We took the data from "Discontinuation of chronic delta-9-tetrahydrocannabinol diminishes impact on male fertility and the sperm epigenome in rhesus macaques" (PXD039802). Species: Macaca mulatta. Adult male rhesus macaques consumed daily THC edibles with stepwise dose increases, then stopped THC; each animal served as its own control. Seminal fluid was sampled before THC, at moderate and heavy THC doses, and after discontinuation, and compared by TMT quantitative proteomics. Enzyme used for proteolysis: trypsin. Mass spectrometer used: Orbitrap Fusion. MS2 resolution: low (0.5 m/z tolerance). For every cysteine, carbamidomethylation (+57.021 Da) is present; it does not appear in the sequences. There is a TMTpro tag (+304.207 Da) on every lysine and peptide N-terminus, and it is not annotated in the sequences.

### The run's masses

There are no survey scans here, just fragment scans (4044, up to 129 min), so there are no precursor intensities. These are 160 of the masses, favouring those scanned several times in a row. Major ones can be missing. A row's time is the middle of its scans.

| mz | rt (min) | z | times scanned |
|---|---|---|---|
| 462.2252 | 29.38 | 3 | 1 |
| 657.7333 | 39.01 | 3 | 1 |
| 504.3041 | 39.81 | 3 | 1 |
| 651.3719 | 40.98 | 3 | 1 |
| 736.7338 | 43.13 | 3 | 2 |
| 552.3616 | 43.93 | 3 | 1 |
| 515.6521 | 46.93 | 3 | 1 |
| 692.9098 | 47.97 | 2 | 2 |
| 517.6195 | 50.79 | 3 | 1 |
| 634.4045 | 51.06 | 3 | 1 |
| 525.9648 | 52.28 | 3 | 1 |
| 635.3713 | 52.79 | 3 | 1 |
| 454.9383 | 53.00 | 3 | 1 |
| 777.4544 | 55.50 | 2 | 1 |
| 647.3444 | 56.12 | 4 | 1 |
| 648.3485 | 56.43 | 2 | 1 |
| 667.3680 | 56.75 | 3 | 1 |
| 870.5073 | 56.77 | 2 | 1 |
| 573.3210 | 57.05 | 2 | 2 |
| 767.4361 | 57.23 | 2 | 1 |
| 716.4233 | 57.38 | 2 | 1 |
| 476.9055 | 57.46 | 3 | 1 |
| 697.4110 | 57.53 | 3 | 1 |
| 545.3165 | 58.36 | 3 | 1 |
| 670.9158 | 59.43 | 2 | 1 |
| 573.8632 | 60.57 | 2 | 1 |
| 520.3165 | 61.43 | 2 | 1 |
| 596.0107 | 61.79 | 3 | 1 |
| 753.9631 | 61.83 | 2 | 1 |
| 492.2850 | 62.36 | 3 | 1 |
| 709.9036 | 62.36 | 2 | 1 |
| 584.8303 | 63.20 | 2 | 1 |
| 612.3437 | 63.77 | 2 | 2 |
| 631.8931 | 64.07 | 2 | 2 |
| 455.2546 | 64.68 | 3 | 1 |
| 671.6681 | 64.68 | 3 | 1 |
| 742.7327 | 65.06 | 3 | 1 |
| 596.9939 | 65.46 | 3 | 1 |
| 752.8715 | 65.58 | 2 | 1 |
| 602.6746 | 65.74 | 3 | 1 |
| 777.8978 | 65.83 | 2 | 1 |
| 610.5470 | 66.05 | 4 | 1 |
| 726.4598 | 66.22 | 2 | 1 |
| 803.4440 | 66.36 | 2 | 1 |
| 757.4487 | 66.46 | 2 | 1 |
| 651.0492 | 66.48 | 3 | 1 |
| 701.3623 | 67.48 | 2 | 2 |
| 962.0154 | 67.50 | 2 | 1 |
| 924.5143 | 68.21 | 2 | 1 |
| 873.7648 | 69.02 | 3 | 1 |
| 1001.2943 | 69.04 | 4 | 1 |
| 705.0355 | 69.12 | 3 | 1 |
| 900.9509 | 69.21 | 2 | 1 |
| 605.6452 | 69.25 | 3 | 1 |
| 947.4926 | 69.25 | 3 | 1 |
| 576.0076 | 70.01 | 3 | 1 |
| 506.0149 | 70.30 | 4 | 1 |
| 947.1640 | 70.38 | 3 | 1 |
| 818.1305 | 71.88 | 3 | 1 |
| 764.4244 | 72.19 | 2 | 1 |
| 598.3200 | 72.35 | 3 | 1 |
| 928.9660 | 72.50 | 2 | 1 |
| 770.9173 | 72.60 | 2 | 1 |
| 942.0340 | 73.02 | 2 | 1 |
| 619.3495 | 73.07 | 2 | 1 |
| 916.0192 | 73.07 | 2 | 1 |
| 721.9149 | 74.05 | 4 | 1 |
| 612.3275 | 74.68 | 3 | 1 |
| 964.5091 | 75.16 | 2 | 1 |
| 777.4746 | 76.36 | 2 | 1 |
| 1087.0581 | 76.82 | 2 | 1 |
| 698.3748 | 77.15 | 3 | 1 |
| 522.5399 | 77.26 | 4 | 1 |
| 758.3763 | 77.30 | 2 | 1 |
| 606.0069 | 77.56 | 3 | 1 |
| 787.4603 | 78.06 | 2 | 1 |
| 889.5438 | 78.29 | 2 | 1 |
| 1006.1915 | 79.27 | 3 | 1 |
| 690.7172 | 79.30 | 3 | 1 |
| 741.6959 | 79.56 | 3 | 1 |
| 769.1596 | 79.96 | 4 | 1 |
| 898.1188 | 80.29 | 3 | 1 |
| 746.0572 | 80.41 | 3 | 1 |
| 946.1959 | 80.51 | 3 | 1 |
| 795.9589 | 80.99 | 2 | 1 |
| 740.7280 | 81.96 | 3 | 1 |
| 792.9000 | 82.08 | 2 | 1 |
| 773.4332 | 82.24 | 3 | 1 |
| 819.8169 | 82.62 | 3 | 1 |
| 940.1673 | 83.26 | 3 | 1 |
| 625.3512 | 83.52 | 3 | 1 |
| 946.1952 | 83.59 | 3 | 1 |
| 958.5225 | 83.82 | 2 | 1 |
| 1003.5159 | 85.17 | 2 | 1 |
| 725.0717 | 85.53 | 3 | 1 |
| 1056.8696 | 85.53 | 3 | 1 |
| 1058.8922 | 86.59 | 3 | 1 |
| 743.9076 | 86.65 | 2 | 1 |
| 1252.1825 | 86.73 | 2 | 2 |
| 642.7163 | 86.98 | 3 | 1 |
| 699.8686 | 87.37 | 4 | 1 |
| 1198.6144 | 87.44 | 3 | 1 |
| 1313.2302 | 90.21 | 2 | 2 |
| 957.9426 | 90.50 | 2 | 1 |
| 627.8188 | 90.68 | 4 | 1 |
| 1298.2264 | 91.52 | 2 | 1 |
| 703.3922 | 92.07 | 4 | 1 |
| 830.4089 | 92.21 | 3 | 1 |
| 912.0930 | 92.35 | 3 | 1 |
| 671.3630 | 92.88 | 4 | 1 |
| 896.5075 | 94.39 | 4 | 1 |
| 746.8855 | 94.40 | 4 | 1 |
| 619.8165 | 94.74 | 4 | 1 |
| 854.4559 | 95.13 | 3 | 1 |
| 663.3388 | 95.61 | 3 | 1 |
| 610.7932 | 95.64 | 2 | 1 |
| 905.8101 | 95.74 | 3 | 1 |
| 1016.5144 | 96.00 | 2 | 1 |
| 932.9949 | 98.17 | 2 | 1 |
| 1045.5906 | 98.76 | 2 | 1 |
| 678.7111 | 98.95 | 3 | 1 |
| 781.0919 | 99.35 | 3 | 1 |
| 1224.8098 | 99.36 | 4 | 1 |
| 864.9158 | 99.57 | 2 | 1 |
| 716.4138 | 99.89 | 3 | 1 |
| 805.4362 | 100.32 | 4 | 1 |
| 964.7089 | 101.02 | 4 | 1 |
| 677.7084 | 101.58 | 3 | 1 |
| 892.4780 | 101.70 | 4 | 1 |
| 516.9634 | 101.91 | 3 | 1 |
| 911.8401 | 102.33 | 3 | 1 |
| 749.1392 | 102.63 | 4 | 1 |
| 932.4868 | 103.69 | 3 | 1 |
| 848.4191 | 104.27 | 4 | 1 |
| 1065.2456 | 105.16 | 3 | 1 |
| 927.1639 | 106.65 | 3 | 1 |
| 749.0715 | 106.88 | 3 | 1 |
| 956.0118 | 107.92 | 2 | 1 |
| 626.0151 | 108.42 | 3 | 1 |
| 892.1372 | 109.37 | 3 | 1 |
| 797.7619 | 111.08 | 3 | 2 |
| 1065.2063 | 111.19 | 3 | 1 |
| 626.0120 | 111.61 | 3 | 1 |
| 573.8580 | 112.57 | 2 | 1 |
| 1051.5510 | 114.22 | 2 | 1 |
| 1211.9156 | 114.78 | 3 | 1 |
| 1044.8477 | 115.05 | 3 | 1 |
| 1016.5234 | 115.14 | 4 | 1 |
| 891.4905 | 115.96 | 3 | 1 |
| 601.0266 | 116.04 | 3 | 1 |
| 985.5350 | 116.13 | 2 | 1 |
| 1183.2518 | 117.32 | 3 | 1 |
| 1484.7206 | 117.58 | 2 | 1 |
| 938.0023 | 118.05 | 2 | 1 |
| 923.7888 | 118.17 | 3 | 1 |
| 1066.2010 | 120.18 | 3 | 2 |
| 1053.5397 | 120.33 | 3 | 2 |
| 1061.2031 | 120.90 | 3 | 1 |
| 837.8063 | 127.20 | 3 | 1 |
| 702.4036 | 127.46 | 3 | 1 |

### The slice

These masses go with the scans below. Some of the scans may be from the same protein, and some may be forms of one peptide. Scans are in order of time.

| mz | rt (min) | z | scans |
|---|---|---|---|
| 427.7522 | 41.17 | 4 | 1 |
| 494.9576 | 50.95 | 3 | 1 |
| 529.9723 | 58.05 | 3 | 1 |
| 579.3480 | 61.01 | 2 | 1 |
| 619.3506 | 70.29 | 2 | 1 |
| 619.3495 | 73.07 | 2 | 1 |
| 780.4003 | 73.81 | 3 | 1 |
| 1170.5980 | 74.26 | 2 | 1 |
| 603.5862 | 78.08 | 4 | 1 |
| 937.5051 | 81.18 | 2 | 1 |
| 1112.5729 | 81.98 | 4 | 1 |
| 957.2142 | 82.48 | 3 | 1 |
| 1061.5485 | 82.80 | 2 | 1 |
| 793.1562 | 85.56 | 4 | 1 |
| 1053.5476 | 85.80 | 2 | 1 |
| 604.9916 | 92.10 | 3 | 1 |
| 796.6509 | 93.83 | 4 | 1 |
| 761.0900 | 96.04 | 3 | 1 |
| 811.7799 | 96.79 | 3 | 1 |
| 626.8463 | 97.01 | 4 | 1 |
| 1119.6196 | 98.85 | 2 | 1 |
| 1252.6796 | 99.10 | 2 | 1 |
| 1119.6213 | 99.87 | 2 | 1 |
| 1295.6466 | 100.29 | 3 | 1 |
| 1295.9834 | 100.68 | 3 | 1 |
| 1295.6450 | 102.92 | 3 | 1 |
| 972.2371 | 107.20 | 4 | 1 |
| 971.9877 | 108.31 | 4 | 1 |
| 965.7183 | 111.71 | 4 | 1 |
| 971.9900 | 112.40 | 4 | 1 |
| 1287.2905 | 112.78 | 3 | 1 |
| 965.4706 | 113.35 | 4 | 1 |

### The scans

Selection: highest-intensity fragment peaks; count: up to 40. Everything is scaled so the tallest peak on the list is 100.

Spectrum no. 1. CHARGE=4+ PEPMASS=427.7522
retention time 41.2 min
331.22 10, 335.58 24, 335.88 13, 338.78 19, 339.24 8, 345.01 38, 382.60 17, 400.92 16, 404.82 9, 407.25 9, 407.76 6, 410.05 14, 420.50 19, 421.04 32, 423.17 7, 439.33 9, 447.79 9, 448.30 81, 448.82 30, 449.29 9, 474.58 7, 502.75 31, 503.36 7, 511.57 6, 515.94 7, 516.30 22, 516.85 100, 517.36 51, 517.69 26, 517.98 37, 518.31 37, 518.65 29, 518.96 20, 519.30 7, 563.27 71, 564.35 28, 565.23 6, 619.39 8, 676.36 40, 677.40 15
ID: KASHLDCIR
Confidence in the match: firm, 99%
Fragment assignments:
  338.78 y5++
  345.01 b4+++
  404.82 b2++
  407.25 y6++
  421.04 b6+++
  448.30 y3+
  516.85 b4++
  563.27 y4+
  564.35 y4+ M+1
  676.36 y5+
  677.40 y5+ M+1

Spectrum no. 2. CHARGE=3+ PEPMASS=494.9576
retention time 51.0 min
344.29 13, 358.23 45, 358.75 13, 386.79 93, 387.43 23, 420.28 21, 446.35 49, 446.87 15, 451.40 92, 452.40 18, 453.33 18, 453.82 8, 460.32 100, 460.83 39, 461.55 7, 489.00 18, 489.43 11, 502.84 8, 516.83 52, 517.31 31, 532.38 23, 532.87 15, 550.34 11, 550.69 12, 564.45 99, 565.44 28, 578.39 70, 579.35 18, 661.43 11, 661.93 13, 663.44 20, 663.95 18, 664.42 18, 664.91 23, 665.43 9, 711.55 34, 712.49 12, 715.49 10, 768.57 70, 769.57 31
ID: DSAHGFLK
Confidence in the match: firm, 99%
Fragment assignments:
  358.23 b4++
  386.79 b5++
  420.28 b1+
  451.40 y1+
  452.40 y1+ M+1
  460.32 b6++
  516.83 b7++
  532.38 y7++
  550.34 a3+
  564.45 y2+
  565.44 y2+ M+1
  578.39 b3+
  579.35 b3+ M+1
  711.55 y3+
  712.49 y3+ M+1
  715.49 b4+
  768.57 y4+
  769.57 y4+ M+1

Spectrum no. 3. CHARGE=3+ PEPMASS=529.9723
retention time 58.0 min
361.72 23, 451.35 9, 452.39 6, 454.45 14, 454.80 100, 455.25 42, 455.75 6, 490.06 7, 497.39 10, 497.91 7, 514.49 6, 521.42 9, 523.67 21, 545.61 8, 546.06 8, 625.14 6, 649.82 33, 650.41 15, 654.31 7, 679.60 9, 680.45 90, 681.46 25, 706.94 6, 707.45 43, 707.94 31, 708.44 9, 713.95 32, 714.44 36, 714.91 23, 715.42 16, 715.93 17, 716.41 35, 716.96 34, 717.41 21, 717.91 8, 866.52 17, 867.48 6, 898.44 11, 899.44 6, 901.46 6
ID: LFDADKDR
Confidence in the match: good, 90%
Fragment assignments:
  361.72 y3++
  454.80 y5++
  649.82 b6++
  680.45 b3+
  681.46 b3+ M+1
  707.45 b7++
  866.52 b5+
  867.48 b5+ M+1

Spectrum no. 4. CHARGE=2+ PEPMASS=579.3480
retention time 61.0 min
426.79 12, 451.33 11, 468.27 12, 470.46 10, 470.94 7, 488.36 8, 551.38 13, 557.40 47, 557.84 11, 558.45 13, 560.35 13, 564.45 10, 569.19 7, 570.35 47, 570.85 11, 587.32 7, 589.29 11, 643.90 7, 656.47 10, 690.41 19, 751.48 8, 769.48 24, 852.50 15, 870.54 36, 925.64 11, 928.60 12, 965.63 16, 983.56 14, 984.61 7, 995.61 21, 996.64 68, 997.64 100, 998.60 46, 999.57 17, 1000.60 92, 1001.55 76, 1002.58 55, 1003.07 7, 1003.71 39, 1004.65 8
ID: YTSLTLR
Confidence in the match: firm, 99%
Fragment assignments:
  468.27 b1+
  551.38 b2-H2O+
  569.19 b2+
  570.35 precursor-H2O++
  589.29 y5+
  656.47 b3+
  690.41 y6+
  751.48 b4-H2O+
  769.48 b4+
  852.50 b5-H2O+
  870.54 b5+
  965.63 b6-H2O+
  983.56 b6+
  984.61 b6+ M+1

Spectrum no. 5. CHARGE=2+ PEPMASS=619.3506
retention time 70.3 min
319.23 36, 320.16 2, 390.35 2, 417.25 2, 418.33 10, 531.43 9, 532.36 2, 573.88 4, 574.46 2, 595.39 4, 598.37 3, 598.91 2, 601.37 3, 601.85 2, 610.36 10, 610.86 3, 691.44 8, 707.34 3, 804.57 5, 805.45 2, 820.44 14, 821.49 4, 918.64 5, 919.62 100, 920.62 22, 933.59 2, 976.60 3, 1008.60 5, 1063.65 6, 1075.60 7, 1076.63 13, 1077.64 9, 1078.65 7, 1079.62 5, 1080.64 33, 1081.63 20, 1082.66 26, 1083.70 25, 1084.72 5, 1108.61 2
ID: LLCLDGSR
Confidence in the match: firm, 99%
Fragment assignments:
  319.23 y3+
  390.35 a1+
  417.25 y4-NH3+
  418.33 b1+
  531.43 b2+
  532.36 b2+ M+1
  610.36 precursor-H2O++
  691.44 b3+
  707.34 y6+
  804.57 b4+
  805.45 b4+ M+1
  820.44 y7+
  821.49 y7+ M+1
  919.62 b5+
  920.62 b5+ M+1
  976.60 b6+
  1063.65 b7+

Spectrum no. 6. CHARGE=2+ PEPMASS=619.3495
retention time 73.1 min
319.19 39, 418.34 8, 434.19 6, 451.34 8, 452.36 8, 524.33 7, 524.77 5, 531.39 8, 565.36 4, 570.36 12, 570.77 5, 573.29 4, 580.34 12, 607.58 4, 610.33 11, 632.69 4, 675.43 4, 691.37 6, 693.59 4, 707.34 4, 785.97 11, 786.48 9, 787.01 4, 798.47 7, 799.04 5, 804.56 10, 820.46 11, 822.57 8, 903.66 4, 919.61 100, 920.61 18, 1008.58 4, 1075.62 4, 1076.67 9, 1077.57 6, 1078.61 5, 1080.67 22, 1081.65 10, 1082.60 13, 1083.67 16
The same precursor as scan 5, but 3 min later. The peaks in common include scan 5's b1+, b2+, b3+, b4+, b5+, y3+, y6+ and y7+.
ID: LLCLDGSR
Confidence in the match: firm, 98%
Fragment assignments:
  319.19 y3+
  418.34 b1+
  434.19 y4+
  531.39 b2+
  610.33 precursor-H2O++
  691.37 b3+
  707.34 y6+
  786.48 b4-H2O+
  804.56 b4+
  820.46 y7+
  919.61 b5+
  920.61 b5+ M+1

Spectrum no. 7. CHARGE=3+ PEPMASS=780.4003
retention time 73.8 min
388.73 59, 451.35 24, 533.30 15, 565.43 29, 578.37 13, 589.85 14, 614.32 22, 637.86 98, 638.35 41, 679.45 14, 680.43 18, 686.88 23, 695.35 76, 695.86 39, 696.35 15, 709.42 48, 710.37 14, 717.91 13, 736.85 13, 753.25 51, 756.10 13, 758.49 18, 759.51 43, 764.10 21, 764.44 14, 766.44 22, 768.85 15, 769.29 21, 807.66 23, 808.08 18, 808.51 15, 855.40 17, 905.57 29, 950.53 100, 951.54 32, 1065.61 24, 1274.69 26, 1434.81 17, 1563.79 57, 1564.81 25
ID: LCMGPSPNLCEPNNK
Confidence in the match: firm, 99%
Fragment assignments:
  388.73 y4++
  451.35 y1+
  533.30 y6++
  565.43 y2+
  578.37 b2+
  589.85 y7++
  637.86 b9++
  679.45 y3+
  695.35 y9++
  709.42 b3+
  710.37 b3+ M+1
  717.91 b10++
  758.49 y4-H2O+
  759.51 y4-NH3+
  766.44 b4+
  905.57 y5+
  950.53 b6+
  951.54 b6+ M+1
  1065.61 y6+
  1274.69 b9+
  1434.81 b10+
  1563.79 b11+
  1564.81 b11+ M+1

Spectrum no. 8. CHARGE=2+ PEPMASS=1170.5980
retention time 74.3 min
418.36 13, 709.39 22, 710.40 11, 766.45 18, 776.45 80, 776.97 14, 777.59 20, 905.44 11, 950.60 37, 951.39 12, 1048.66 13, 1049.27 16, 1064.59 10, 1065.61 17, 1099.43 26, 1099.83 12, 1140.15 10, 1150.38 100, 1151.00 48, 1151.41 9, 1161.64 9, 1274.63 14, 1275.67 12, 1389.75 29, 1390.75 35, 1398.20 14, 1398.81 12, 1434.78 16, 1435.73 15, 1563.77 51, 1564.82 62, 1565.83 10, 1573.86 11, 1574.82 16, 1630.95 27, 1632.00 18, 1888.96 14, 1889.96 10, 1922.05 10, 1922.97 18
ID: LCMGPSPNLCEPNNK via the M+1 peak
Confidence in the match: firm, 99%
Fragment assignments:
  418.36 b1+
  709.39 b3+
  710.40 b3+ M+1
  766.45 b4+
  776.45 y4+
  905.44 y5+
  950.60 b6+
  1048.66 y6-NH3+
  1065.61 y6+
  1274.63 b9+
  1389.75 y9+
  1434.78 b10+
  1435.73 b10+ M+1
  1563.77 b11+
  1564.82 b11+ M+1
  1573.86 y11+
  1630.95 y12+
  1632.00 y12+ M+1
  1888.96 b14+
  1889.96 b14+ M+1
  1922.05 y14+

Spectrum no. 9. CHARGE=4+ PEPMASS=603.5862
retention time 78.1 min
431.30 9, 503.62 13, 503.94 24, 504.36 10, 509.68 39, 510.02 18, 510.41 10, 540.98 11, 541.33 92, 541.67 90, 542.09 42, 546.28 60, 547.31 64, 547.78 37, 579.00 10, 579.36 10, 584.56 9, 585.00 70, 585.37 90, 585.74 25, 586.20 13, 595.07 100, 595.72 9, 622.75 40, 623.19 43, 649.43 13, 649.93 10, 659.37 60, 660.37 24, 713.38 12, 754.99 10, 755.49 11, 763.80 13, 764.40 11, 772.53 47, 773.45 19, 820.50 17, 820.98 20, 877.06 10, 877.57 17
ID: DKADCVQTLLLDQQR
Confidence in the match: firm, 99%
Fragment assignments:
  431.30 y3+
  546.28 y4+
  649.43 b6++
  659.37 y5+
  660.37 y5+ M+1
  713.38 b7++
  763.80 b8++
  772.53 y6+
  773.45 y6+ M+1
  820.50 b9++
  877.06 b10++

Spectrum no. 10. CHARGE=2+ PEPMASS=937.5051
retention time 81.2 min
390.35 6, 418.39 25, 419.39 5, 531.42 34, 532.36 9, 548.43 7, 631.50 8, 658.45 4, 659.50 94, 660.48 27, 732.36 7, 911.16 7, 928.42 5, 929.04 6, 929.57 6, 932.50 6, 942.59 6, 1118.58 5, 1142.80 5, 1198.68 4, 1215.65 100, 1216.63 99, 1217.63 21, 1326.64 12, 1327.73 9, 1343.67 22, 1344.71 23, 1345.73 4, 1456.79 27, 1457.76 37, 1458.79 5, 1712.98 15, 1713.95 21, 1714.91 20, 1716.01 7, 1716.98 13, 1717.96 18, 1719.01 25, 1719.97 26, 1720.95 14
ID: LLQPGESLGSYSYR
Confidence in the match: good, 90%
Fragment assignments:
  390.35 a1+
  418.39 b1+
  419.39 b1+ M+1
  531.42 b2+
  532.36 b2+ M+1
  631.50 a3+
  658.45 y5-NH3+
  659.50 b3+
  660.48 b3+ M+1
  732.36 y6+
  928.42 precursor-H2O++
  932.50 y8+
  942.59 b6+
  1118.58 y10+
  1142.80 b8+
  1198.68 y11-NH3+
  1215.65 y11+
  1326.64 y12-NH3+
  1327.73 y12-NH3+ M+1
  1343.67 y12+
  1456.79 y13+

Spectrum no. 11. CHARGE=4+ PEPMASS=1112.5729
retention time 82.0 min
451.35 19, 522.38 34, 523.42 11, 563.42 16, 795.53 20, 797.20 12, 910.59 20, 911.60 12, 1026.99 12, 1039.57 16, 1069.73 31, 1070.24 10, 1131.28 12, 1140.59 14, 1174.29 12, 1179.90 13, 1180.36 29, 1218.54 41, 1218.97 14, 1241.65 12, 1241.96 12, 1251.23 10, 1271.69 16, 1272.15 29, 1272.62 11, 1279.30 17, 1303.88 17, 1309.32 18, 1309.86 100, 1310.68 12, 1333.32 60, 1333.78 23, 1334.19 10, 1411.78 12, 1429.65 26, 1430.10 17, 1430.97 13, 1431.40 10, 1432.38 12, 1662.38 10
ID: LKCDEWSVNSAGKIECESAETTEDCIAK
Confidence in the match: good, 90%
Fragment assignments:
  451.35 y1+
  522.38 y2+
  523.42 y2+ M+1
  563.42 b4++
  795.53 y4+
  910.59 y5+
  911.60 y5+ M+1
  1039.57 y6+
  1069.73 b20+++
  1140.59 y7+
  1179.90 b23+++
  1218.54 b24+++
  1241.65 y8+
  1251.23 b14++
  1271.69 b25+++
  1309.32 b26+++
  1333.32 b27+++

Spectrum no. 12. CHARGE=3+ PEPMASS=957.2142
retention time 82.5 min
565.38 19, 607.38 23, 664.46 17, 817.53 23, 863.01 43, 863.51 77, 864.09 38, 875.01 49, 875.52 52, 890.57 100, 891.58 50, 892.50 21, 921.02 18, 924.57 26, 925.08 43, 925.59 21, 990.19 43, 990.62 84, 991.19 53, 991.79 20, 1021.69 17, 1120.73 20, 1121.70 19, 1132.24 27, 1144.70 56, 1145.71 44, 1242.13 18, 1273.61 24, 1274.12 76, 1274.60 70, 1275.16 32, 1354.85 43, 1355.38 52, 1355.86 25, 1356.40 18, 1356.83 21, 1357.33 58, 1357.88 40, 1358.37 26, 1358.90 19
ID: none found

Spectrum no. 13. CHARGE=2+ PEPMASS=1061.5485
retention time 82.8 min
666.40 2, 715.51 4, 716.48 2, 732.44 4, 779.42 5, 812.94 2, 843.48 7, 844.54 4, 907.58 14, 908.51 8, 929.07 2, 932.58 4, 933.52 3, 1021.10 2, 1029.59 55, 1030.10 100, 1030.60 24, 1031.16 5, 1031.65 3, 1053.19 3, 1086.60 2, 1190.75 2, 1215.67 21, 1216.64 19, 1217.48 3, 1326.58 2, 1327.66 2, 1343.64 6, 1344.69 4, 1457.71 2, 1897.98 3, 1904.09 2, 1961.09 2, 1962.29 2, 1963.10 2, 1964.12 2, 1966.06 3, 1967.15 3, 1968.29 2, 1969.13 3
Relative to scan 10, the neutral mass is about 248.09 Da heavier. The peaks in common include that scan's y6+, y8+, y11+ and y12+. Shifted by that mass: scan 10's b1+ to 666.40 (b3+ here), b2+ to 779.42 (b4+ here), b3+ to 907.58 (b5+ here), b6+ to 1190.75 (b8+ here).
ID: TM[Oxidation]LLQPGESLGSYSYR
Confidence in the match: good, 90%
Fragment assignments:
  666.40 b3+
  732.44 y6+
  779.42 b4+
  907.58 b5+
  908.51 b5+ M+1
  932.58 y8+
  933.52 y8+ M+1
  1190.75 b8+
  1215.67 y11+
  1216.64 y11+ M+1
  1326.58 y12-NH3+
  1327.66 y12-NH3+ M+1
  1343.64 y12+
  1344.69 y12+ M+1

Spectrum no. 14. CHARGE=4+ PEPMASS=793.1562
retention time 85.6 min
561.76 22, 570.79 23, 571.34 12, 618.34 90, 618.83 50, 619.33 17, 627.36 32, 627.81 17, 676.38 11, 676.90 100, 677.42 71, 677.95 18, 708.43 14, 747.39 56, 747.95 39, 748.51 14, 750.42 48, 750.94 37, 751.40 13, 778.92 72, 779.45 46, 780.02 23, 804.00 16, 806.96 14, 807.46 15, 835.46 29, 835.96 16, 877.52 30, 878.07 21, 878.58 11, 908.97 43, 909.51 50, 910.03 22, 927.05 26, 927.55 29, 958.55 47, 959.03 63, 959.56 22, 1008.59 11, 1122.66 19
ID: AQGFTEDSIVFLPQTDKCM[Oxidation]TEQ
Confidence in the match: good, 90%
Fragment assignments:
  708.43 b4+
  750.42 b11++
  779.45 y10++
  806.96 b12++
  835.96 y11++
  909.51 y12++
  959.03 y13++

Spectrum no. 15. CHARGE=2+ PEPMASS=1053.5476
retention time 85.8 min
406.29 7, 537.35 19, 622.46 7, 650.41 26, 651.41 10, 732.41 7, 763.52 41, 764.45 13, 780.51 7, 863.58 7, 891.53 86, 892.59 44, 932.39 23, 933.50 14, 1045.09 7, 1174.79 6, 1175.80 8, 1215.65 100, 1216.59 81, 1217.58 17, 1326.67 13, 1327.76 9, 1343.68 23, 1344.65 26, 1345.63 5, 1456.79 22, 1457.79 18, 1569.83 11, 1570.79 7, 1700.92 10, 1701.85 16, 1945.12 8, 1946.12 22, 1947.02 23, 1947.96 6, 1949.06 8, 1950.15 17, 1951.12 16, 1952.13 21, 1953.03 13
Against scan 13, the neutral mass is about 16.00 Da lighter. Recurring here: that scan's y6+, y8+, y11+ and y12+. Moved by the same mass: that scan's b3+ to 650.41, b4+ to 763.52, b5+ to 891.53, b8+ to 1174.79.
ID: TMLLQPGESLGSYSYR
Confidence in the match: good, 90%
Fragment assignments:
  406.29 b1+
  537.35 b2+
  622.46 a3+
  650.41 b3+
  651.41 b3+ M+1
  732.41 y6+
  763.52 b4+
  764.45 b4+ M+1
  863.58 a5+
  891.53 b5+
  892.59 b5+ M+1
  932.39 y8+
  933.50 y8+ M+1
  1174.79 b8+
  1215.65 y11+
  1216.59 y11+ M+1
  1326.67 y12-NH3+
  1327.76 y12-NH3+ M+1
  1343.68 y12+
  1456.79 y13+
  1457.79 y13+ M+1
  1569.83 y14+
  1570.79 y14+ M+1
  1700.92 y15+

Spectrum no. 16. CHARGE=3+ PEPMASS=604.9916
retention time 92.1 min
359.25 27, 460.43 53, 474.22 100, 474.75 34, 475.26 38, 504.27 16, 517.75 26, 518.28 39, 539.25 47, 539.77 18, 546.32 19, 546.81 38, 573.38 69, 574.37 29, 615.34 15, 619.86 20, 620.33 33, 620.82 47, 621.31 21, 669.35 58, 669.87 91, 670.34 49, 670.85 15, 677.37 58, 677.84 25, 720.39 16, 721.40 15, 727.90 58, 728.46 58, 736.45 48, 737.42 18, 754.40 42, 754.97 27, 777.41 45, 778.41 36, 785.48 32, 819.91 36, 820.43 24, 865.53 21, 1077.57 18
ID: M[Oxidation]YLGYEYITAIR
Confidence in the match: firm, 99%
Fragment assignments:
  359.25 y3+
  460.43 y4+
  539.25 b6++
  573.38 y5+
  574.37 y5+ M+1
  615.34 b2+
  620.82 b7++
  677.37 b8++
  727.90 b9++
  728.46 b3+
  736.45 y6+
  737.42 y6+ M+1
  754.40 b10-H2O++
  785.48 b4+
  819.91 b11++
  865.53 y7+
  1077.57 b6+

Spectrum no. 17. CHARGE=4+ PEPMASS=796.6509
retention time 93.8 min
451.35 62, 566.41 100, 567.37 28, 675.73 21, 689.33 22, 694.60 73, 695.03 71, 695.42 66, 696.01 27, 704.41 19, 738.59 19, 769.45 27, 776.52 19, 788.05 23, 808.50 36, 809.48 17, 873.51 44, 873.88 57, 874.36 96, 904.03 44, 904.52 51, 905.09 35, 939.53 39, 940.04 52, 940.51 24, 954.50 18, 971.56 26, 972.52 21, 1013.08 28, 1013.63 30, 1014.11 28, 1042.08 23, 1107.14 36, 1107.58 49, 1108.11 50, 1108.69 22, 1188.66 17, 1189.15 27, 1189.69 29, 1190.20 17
ID: VTYLVHNFEEGGGVAM[Oxidation]GMYNQDK
Confidence in the match: fair, 75%
Lower-ranked matches: VTYLVHNFEEGGGVAMGM[Oxidation]YNQDK (speculative, 15%)
Fragment assignments, taking the likeliest candidate:
  451.35 y1+
  566.41 y2+
  567.37 y2+ M+1
  689.33 y9++
  694.60 y3+
  704.41 b9++
  808.50 y4+
  809.48 y4+ M+1
  904.03 b14++
  939.53 b15++
  954.50 y5-NH3+
  971.56 y5+
  972.52 y5+ M+1
  1013.08 b16++
  1107.14 b18++
  1188.66 b19++

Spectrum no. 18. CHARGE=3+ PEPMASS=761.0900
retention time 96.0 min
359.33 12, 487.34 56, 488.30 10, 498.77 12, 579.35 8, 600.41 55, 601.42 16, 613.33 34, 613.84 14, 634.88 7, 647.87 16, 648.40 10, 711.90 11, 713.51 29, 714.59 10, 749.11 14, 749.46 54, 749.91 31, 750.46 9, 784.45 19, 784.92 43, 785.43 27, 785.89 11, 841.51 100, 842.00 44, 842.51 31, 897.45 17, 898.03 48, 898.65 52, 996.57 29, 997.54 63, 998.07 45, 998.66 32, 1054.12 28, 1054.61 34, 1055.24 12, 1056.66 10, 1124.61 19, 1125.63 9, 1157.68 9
ID: LSDYNVQTSQGAILQALR
Confidence in the match: firm, 99%
Fragment assignments:
  359.33 y3+
  487.34 y4+
  488.30 y4+ M+1
  498.77 b6++
  579.35 y11++
  600.41 y5+
  601.42 y5+ M+1
  647.87 b9-H2O++
  711.90 b10-H2O++
  713.51 y6+
  714.59 y6+ M+1
  749.46 b11++
  784.45 y7+
  784.92 b12++
  841.51 y8+
  897.45 b5+
  898.03 b14++
  996.57 b6+
  997.54 b16++
  1054.12 b17++
  1056.66 y10+
  1124.61 b7+
  1125.63 b7+ M+1
  1157.68 y11+

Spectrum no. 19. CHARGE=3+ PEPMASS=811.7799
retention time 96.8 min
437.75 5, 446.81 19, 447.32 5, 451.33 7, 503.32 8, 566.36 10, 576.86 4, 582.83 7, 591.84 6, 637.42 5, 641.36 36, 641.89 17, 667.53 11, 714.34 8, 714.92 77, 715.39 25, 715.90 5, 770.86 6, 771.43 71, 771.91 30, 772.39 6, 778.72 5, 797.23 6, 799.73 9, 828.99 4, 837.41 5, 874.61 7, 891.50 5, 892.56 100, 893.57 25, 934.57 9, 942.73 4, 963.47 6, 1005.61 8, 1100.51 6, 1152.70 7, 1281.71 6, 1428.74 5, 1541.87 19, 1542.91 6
ID: QGFTEDSIVFLPQTDK
Confidence in the match: good, 90%
Fragment assignments:
  446.81 y5++
  451.33 y1+
  503.32 y6++
  566.36 y2+
  576.86 y7++
  582.83 b8-H2O++
  591.84 b8++
  637.42 b3+
  641.36 b9++
  667.53 y3+
  714.92 b10++
  771.43 b11++
  874.61 y5-H2O+
  892.56 y5+
  893.57 y5+ M+1
  934.57 b14++
  1005.61 y6+
  1152.70 y7+
  1281.71 b9+
  1428.74 b10+
  1541.87 b11+
  1542.91 b11+ M+1

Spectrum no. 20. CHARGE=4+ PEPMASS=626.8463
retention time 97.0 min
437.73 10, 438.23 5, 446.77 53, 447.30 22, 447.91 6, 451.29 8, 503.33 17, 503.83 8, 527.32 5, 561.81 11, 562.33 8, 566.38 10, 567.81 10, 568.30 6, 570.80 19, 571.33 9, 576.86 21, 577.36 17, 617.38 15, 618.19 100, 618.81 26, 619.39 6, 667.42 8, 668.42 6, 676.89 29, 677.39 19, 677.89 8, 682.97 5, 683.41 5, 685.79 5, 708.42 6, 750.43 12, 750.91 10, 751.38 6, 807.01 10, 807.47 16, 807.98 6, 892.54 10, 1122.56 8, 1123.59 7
Against scan 19, the neutral mass is about 71.04 Da heavier. The peaks in common include that scan's y1+, y2+, y3+, y5+, y5++, y6++ and y7++. Shifted by that mass, divided by the ion's charge: that scan's b3+ to 708.42 (b4+ here), b9++ to 676.89 (b10++ here), b10++ to 750.43 (b11++ here), b11++ to 807.01 (b12++ here).
ID: AQGFTEDSIVFLPQTDK
Confidence in the match: firm, 99%
Fragment assignments:
  446.77 y5++
  451.29 y1+
  503.33 y6++
  527.32 b7++
  561.81 b8-H2O++
  566.38 y2+
  570.80 b8++
  576.86 y7++
  617.38 y8-H2O++
  618.19 b9-H2O++
  667.42 y3+
  676.89 b10++
  683.41 y9++
  708.42 b4+
  750.43 b11++
  807.01 b12++
  892.54 y5+
  1122.56 b8-H2O+

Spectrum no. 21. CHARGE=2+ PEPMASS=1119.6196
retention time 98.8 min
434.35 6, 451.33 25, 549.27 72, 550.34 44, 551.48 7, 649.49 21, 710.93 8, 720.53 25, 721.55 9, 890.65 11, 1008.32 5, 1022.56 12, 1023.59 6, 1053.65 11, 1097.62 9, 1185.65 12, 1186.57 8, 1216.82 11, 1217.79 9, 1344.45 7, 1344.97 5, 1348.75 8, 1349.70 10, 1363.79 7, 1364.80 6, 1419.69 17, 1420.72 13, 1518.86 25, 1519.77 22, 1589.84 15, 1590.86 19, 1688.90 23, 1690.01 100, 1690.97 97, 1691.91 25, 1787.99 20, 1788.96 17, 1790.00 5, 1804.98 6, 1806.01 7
ID: EDPQTFYYAVAVVK
Confidence in the match: firm, 99%
Fragment assignments:
  451.33 y1+
  549.27 b2+
  649.49 y3+
  720.53 y4+
  721.55 y4+ M+1
  890.65 y6+
  1022.56 b6+
  1023.59 b6+ M+1
  1053.65 y7+
  1185.65 b7+
  1186.57 b7+ M+1
  1216.82 y8+
  1217.79 y8+ M+1
  1348.75 b8+
  1363.79 y9+
  1364.80 y9+ M+1
  1419.69 b9+
  1420.72 b9+ M+1
  1518.86 b10+
  1519.77 b10+ M+1
  1589.84 b11+
  1688.90 b12+
  1690.01 y12+
  1690.97 y12+ M+1
  1787.99 b13+
  1788.96 b13+ M+1
  1804.98 y13+
  1806.01 y13+ M+1

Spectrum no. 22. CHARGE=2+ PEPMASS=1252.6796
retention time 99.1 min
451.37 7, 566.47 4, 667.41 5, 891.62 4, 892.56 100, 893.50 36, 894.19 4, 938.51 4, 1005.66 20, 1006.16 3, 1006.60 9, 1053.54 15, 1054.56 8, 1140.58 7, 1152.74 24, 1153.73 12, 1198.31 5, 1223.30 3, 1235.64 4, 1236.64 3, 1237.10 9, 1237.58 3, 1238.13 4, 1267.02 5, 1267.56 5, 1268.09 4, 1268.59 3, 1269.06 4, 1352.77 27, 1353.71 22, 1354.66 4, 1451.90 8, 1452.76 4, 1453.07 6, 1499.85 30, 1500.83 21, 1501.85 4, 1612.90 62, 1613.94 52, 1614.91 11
Same neutral mass as scan 20, in a different charge state, but 2 min later. The peaks in common include that scan's y1+, y2+, y3+ and y5+.
ID: AQGFTEDSIVFLPQTDK
Confidence in the match: firm, 99%
Fragment assignments:
  451.37 y1+
  566.47 y2+
  667.41 y3+
  892.56 y5+
  893.50 y5+ M+1
  938.51 b6+
  1005.66 y6+
  1053.54 b7+
  1054.56 b7+ M+1
  1140.58 b8+
  1152.74 y7+
  1153.73 y7+ M+1
  1235.64 b9-H2O+
  1352.77 b10+
  1353.71 b10+ M+1
  1451.90 y10+
  1452.76 y10+ M+1
  1499.85 b11+
  1500.83 b11+ M+1
  1612.90 b12+
  1613.94 b12+ M+1

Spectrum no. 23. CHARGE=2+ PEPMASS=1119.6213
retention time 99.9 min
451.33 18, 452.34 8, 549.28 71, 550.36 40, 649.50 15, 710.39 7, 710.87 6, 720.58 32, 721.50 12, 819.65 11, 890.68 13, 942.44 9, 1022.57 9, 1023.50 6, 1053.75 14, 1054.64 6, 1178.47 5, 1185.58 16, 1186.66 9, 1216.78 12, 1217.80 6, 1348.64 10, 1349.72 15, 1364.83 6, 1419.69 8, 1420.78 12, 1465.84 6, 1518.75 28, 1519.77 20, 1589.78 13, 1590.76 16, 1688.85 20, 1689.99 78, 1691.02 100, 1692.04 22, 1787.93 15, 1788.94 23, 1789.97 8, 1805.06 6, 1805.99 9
Same precursor as scan 21. Recurring here: that scan's y1+, y3+, y4+, y6+, y7+, y8+, y12+ and y13+.
ID: EDPQTFYYAVAVVK
Confidence in the match: firm, 99%
Fragment assignments:
  451.33 y1+
  549.28 b2+
  649.50 y3+
  720.58 y4+
  721.50 y4+ M+1
  819.65 y5+
  890.68 y6+
  1022.57 b6+
  1023.50 b6+ M+1
  1053.75 y7+
  1054.64 y7+ M+1
  1185.58 b7+
  1186.66 b7+ M+1
  1216.78 y8+
  1217.80 y8+ M+1
  1348.64 b8+
  1419.69 b9+
  1518.75 b10+
  1519.77 b10+ M+1
  1589.78 b11+
  1590.76 b11+ M+1
  1688.85 b12+
  1689.99 y12+
  1691.02 y12+ M+1
  1787.93 b13+
  1805.06 y13+

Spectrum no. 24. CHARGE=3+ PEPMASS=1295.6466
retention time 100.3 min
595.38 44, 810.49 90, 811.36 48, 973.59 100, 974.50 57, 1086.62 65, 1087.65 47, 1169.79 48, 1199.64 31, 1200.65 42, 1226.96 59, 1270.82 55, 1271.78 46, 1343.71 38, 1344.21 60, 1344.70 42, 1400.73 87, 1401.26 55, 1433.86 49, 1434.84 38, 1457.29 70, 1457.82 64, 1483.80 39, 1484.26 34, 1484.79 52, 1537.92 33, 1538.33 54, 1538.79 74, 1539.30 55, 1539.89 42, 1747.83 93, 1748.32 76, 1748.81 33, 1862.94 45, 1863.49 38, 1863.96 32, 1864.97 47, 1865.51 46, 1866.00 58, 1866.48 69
ID: SPHWGSTYSVSVVETDYDHYALLYSQGSK
Confidence in the match: good, 90%
Fragment assignments:
  595.38 y3+
  810.49 y5+
  811.36 y5+ M+1
  973.59 y6+
  974.50 y6+ M+1
  1086.62 y7+
  1087.65 y7+ M+1
  1199.64 y8+
  1226.96 b19++
  1270.82 y9+
  1271.78 y9+ M+1
  1343.71 b21++
  1433.86 y10+
  1434.84 y10+ M+1
  1538.33 b24++
  1747.83 y28++

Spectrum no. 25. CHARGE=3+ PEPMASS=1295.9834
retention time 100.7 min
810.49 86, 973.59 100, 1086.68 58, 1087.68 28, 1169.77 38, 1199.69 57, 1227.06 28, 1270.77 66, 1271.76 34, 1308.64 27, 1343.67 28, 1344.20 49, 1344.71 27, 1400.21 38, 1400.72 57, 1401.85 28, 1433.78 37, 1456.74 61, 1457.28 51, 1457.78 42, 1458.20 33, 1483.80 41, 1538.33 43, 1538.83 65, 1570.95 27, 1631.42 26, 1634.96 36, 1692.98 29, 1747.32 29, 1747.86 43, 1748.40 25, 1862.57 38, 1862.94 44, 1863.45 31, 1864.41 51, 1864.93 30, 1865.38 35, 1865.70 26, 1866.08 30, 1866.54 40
ID: SPHWGSTYSVSVVETDYDHYALLYSQGSK via the M+1 peak
Confidence in the match: good, 85%
Fragment assignments:
  810.49 y5+
  973.59 y6+
  1086.68 y7+
  1087.68 y7+ M+1
  1199.69 y8+
  1227.06 b19++
  1270.77 y9+
  1271.76 y9+ M+1
  1343.67 b21++
  1400.21 b22++
  1433.78 y10+
  1456.74 b23++
  1538.33 b24++
  1570.95 y11+
  1747.32 y28++

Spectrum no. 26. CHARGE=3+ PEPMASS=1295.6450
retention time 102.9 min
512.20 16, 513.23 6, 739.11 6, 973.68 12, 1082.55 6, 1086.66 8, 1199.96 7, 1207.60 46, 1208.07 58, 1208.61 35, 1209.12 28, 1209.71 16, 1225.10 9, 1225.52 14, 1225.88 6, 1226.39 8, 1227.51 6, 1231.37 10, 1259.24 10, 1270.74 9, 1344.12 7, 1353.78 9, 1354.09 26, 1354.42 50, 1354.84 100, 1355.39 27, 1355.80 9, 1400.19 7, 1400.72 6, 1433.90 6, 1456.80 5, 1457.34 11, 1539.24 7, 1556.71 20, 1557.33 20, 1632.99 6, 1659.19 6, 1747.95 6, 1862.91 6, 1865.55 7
Same precursor as scan 24, but 3 min later. Shared peaks include that scan's y6+, y7+, y8+, y9+ and y10+.
ID: SPHWGSTYSVSVVETDYDHYALLYSQGSK
Confidence in the match: tentative, 60%
Fragment assignments:
  973.68 y6+
  1086.66 y7+
  1199.96 y8+
  1231.37 y19-H2O++
  1270.74 y9+
  1400.19 b22++
  1433.90 y10+

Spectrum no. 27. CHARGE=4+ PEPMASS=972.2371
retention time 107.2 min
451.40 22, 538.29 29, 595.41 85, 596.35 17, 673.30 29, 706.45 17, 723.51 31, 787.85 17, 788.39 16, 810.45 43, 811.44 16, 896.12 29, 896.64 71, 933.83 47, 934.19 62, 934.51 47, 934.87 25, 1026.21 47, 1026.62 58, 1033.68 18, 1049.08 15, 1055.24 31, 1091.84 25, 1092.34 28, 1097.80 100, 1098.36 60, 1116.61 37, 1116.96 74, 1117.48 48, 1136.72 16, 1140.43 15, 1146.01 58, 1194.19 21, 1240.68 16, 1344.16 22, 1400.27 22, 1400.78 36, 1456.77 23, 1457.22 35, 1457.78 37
ID: not identified

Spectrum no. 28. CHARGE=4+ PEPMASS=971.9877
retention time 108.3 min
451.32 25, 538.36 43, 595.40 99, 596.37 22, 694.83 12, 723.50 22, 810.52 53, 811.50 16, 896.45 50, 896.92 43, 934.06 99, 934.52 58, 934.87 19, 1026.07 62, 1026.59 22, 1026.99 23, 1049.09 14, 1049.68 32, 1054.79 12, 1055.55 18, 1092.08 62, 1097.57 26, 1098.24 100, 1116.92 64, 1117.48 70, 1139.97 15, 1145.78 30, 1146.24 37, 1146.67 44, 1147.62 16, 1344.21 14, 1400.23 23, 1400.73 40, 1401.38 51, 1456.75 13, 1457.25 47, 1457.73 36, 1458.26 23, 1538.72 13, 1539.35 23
The same neutral mass as scan 24, at another charge, but 8 min later. Recurring here: scan 24's b24++, y3+ and y5+.
ID: SPHWGSTYSVSVVETDYDHYALLYSQGSK
Confidence in the match: good, 90%
Fragment assignments:
  451.32 y1+
  538.36 y2+
  595.40 y3+
  596.37 y3+ M+1
  723.50 y4+
  810.52 y5+
  811.50 y5+ M+1
  896.45 b21+++
  934.06 b22+++
  1026.07 b24+++
  1049.09 b25-H2O+++
  1097.57 y16++
  1116.92 b27+++
  1145.78 b28+++
  1400.23 b22++
  1538.72 b24++

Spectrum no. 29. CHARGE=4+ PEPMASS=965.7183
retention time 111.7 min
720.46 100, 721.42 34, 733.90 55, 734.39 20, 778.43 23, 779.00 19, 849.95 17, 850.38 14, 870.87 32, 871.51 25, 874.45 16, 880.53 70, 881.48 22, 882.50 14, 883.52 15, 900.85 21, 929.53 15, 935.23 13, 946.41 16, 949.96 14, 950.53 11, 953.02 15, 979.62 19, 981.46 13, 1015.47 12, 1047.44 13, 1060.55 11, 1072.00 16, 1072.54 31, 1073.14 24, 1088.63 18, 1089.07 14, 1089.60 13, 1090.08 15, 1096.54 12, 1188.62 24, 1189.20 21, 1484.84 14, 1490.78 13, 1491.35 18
ID: NYDGDVQSDSVAQ[Deamidated]GYGSLGMMTSVLVCPDGK
Confidence in the match: speculative, 35%
Lower-ranked matches: NYDGDVQSDSVAQGYGSLGMMTSVLVCPDGK via the M+1 peak (speculative, 15%)
Fragment assignments, taking the likeliest candidate:
  720.46 y4+
  721.42 y4+ M+1
  849.95 y13++
  880.53 y5+
  881.48 y5+ M+1
  949.96 y15++
  953.02 b15++
  979.62 y6+
  981.46 b16++
  1072.54 b18-H2O++
  1088.63 y18++
  1096.54 b7+
  1188.62 y20++
  1484.84 b11+
  1490.78 b26++

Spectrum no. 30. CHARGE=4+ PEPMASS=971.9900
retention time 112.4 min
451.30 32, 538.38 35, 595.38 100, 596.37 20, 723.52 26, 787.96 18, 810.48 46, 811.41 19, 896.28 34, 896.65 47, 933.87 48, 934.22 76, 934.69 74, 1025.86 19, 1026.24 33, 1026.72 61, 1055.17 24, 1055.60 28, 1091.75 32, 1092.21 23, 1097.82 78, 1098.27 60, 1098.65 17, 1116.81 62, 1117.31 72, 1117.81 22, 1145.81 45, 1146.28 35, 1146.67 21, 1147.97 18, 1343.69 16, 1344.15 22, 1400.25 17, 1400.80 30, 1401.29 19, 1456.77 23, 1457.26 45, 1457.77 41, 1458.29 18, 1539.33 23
Same precursor as scan 28, but 4 min later. Shared peaks include scan 28's b24+++, b27+++, b28+++, y1+, y2+, y3+, y4+ and y5+.
ID: SPHWGSTYSVSVVETDYDHYALLYSQGSK
Confidence in the match: good, 90%
Fragment assignments:
  451.30 y1+
  538.38 y2+
  595.38 y3+
  596.37 y3+ M+1
  723.52 y4+
  787.96 b12-H2O++
  810.48 y5+
  811.41 y5+ M+1
  896.28 b21+++
  933.87 b22+++
  1026.24 b24+++
  1055.17 b25+++
  1097.82 y16++ or b26+++
  1116.81 b27+++
  1145.81 b28+++
  1343.69 b21++
  1400.25 b22++

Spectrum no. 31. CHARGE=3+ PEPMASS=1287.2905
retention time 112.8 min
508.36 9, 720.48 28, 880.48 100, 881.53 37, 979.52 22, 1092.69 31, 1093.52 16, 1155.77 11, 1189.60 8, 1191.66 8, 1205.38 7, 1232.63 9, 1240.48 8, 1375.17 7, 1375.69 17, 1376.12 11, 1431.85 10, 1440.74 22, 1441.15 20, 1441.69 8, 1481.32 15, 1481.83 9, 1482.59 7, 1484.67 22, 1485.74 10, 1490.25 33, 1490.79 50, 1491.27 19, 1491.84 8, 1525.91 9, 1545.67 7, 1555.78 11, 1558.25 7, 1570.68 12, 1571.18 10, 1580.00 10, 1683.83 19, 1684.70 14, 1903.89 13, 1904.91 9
ID: NYDGDVQSDSVAQGYGSLGMMTSVLVCPDGK via the M+1 peak
Confidence in the match: good, 85%
Fragment assignments:
  508.36 y2+
  720.48 y4+
  880.48 y5+
  881.53 y5+ M+1
  979.52 y6+
  1092.69 y7+
  1093.52 y7+ M+1
  1191.66 y8+
  1240.48 b21++
  1375.17 b24-H2O++
  1431.85 b25-H2O++
  1440.74 b25++
  1481.32 b26-H2O++
  1484.67 b11+
  1485.74 b11+ M+1
  1490.25 b26++
  1555.78 b12+
  1570.68 b27++
  1683.83 b13+
  1684.70 b13+ M+1
  1903.89 b15+
  1904.91 b15+ M+1

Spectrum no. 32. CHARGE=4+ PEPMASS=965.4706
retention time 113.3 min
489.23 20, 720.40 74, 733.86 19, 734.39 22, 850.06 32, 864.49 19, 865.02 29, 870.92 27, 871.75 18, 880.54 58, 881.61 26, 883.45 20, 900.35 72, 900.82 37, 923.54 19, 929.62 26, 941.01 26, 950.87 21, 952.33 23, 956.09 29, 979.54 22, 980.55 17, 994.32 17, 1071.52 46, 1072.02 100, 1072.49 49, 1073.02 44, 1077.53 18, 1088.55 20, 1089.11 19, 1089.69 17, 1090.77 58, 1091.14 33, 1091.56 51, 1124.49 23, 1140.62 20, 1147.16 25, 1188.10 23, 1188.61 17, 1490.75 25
ID: NYDGDVQSDSVAQGYGSLGMMTSVLVCPDGK
Confidence in the match: tentative, 60%
Fragment assignments:
  720.40 y4+
  850.06 y13++
  870.92 b14++
  880.54 y5+
  881.61 y5+ M+1
  941.01 y15-H2O++
  952.33 b15++
  979.54 y6+
  1072.02 b18-H2O++
  1088.55 y18++
  1188.10 y20++

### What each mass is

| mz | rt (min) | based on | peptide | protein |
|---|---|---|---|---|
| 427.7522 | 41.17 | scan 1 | KASHLDCIR | Serotransferrin (F7DHR8) |
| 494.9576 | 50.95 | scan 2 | DSAHGFLK | Serotransferrin (F7DHR8) |
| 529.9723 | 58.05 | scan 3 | LFDADKDR | GPI |
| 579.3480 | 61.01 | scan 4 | YTSLTLR | WDR1 |
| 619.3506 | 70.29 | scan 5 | LLCLDGSR | Serotransferrin (F7DHR8) |
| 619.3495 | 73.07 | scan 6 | LLCLDGSR | Serotransferrin (F7DHR8) |
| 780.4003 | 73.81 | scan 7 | LCMGPSPNLCEPNNK | Serotransferrin (F7DHR8) |
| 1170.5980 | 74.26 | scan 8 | LCMGPSPNLCEPNNK via the M+1 peak | Serotransferrin (F7DHR8) |
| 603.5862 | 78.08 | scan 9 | DKADCVQTLLLDQQR | Serotransferrin (F7DHR8) |
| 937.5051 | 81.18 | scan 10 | LLQPGESLGSYSYR | PTGDS |
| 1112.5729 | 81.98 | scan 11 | LKCDEWSVNSAGKIECESAETTEDCIAK | Serotransferrin (F7DHR8) |
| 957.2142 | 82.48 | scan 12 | unknown | - |
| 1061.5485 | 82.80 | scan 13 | TM[Oxidation]LLQPGESLGSYSYR | PTGDS |
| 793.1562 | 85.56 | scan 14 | AQGFTEDSIVFLPQTDKCM[Oxidation]TEQ | PTGDS |
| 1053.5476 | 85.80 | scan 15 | TMLLQPGESLGSYSYR | PTGDS |
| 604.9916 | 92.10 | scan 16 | M[Oxidation]YLGYEYITAIR | Serotransferrin (F7DHR8) |
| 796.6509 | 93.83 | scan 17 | VTYLVHNFEEGGGVAM[Oxidation]GMYNQDK (site uncertain) | IDH1 |
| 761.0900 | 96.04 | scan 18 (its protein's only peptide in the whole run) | LSDYNVQTSQGAILQALR | PLA2G4D (rests on one peptide) |
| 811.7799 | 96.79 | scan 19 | QGFTEDSIVFLPQTDK | PTGDS |
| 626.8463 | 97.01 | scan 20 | AQGFTEDSIVFLPQTDK | PTGDS |
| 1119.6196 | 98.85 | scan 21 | EDPQTFYYAVAVVK | Serotransferrin (F7DHR8) |
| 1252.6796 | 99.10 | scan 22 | AQGFTEDSIVFLPQTDK | PTGDS |
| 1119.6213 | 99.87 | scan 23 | EDPQTFYYAVAVVK | Serotransferrin (F7DHR8) |
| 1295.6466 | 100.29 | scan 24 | SPHWGSTYSVSVVETDYDHYALLYSQGSK | PTGDS |
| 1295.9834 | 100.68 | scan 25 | SPHWGSTYSVSVVETDYDHYALLYSQGSK via the M+1 peak | PTGDS |
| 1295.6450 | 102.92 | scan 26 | SPHWGSTYSVSVVETDYDHYALLYSQGSK (uncertain) | PTGDS, if the peptide is right |
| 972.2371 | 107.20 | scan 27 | unknown | - |
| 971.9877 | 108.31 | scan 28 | SPHWGSTYSVSVVETDYDHYALLYSQGSK | PTGDS |
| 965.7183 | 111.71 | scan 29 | NYDGDVQSDSVAQ[Deamidated]GYGSLGMMTSVLVCPDGK (only a guess) | IDH1, if the peptide is right |
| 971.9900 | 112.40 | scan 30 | SPHWGSTYSVSVVETDYDHYALLYSQGSK | PTGDS |
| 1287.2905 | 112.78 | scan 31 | NYDGDVQSDSVAQGYGSLGMMTSVLVCPDGK via the M+1 peak | IDH1 |
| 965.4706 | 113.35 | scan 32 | NYDGDVQSDSVAQGYGSLGMMTSVLVCPDGK (uncertain) | IDH1, if the peptide is right |

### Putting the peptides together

- Scans 1, 2, 5, 6, 7, 8, 9, 11, 16, 21 and 23: 8 peptides of Serotransferrin (TF, F7DHR8). These scans cover residues 61-69, 108-121, 316-323, 332-343, 372-399, 516-530, 580-587 and 611-625 of its 698 residues.
- Scans 10, 13, 14, 15, 19, 20, 22, 24, 25, 28 and 30: 6 peptides of Prostaglandin-H2 D-isomerase (PTGDS, F7EEW0). These scans cover residues 93-137 and 169-190 of its 190 residues. Scan 26 may belong here too.
- Scans 17 and 31: 2 peptides of Isocitrate dehydrogenase [NADP] (IDH1, F7GN57). These scans cover residues 165-187 and 271-301 of its 414 residues. Scans 29 and 32 may belong here too.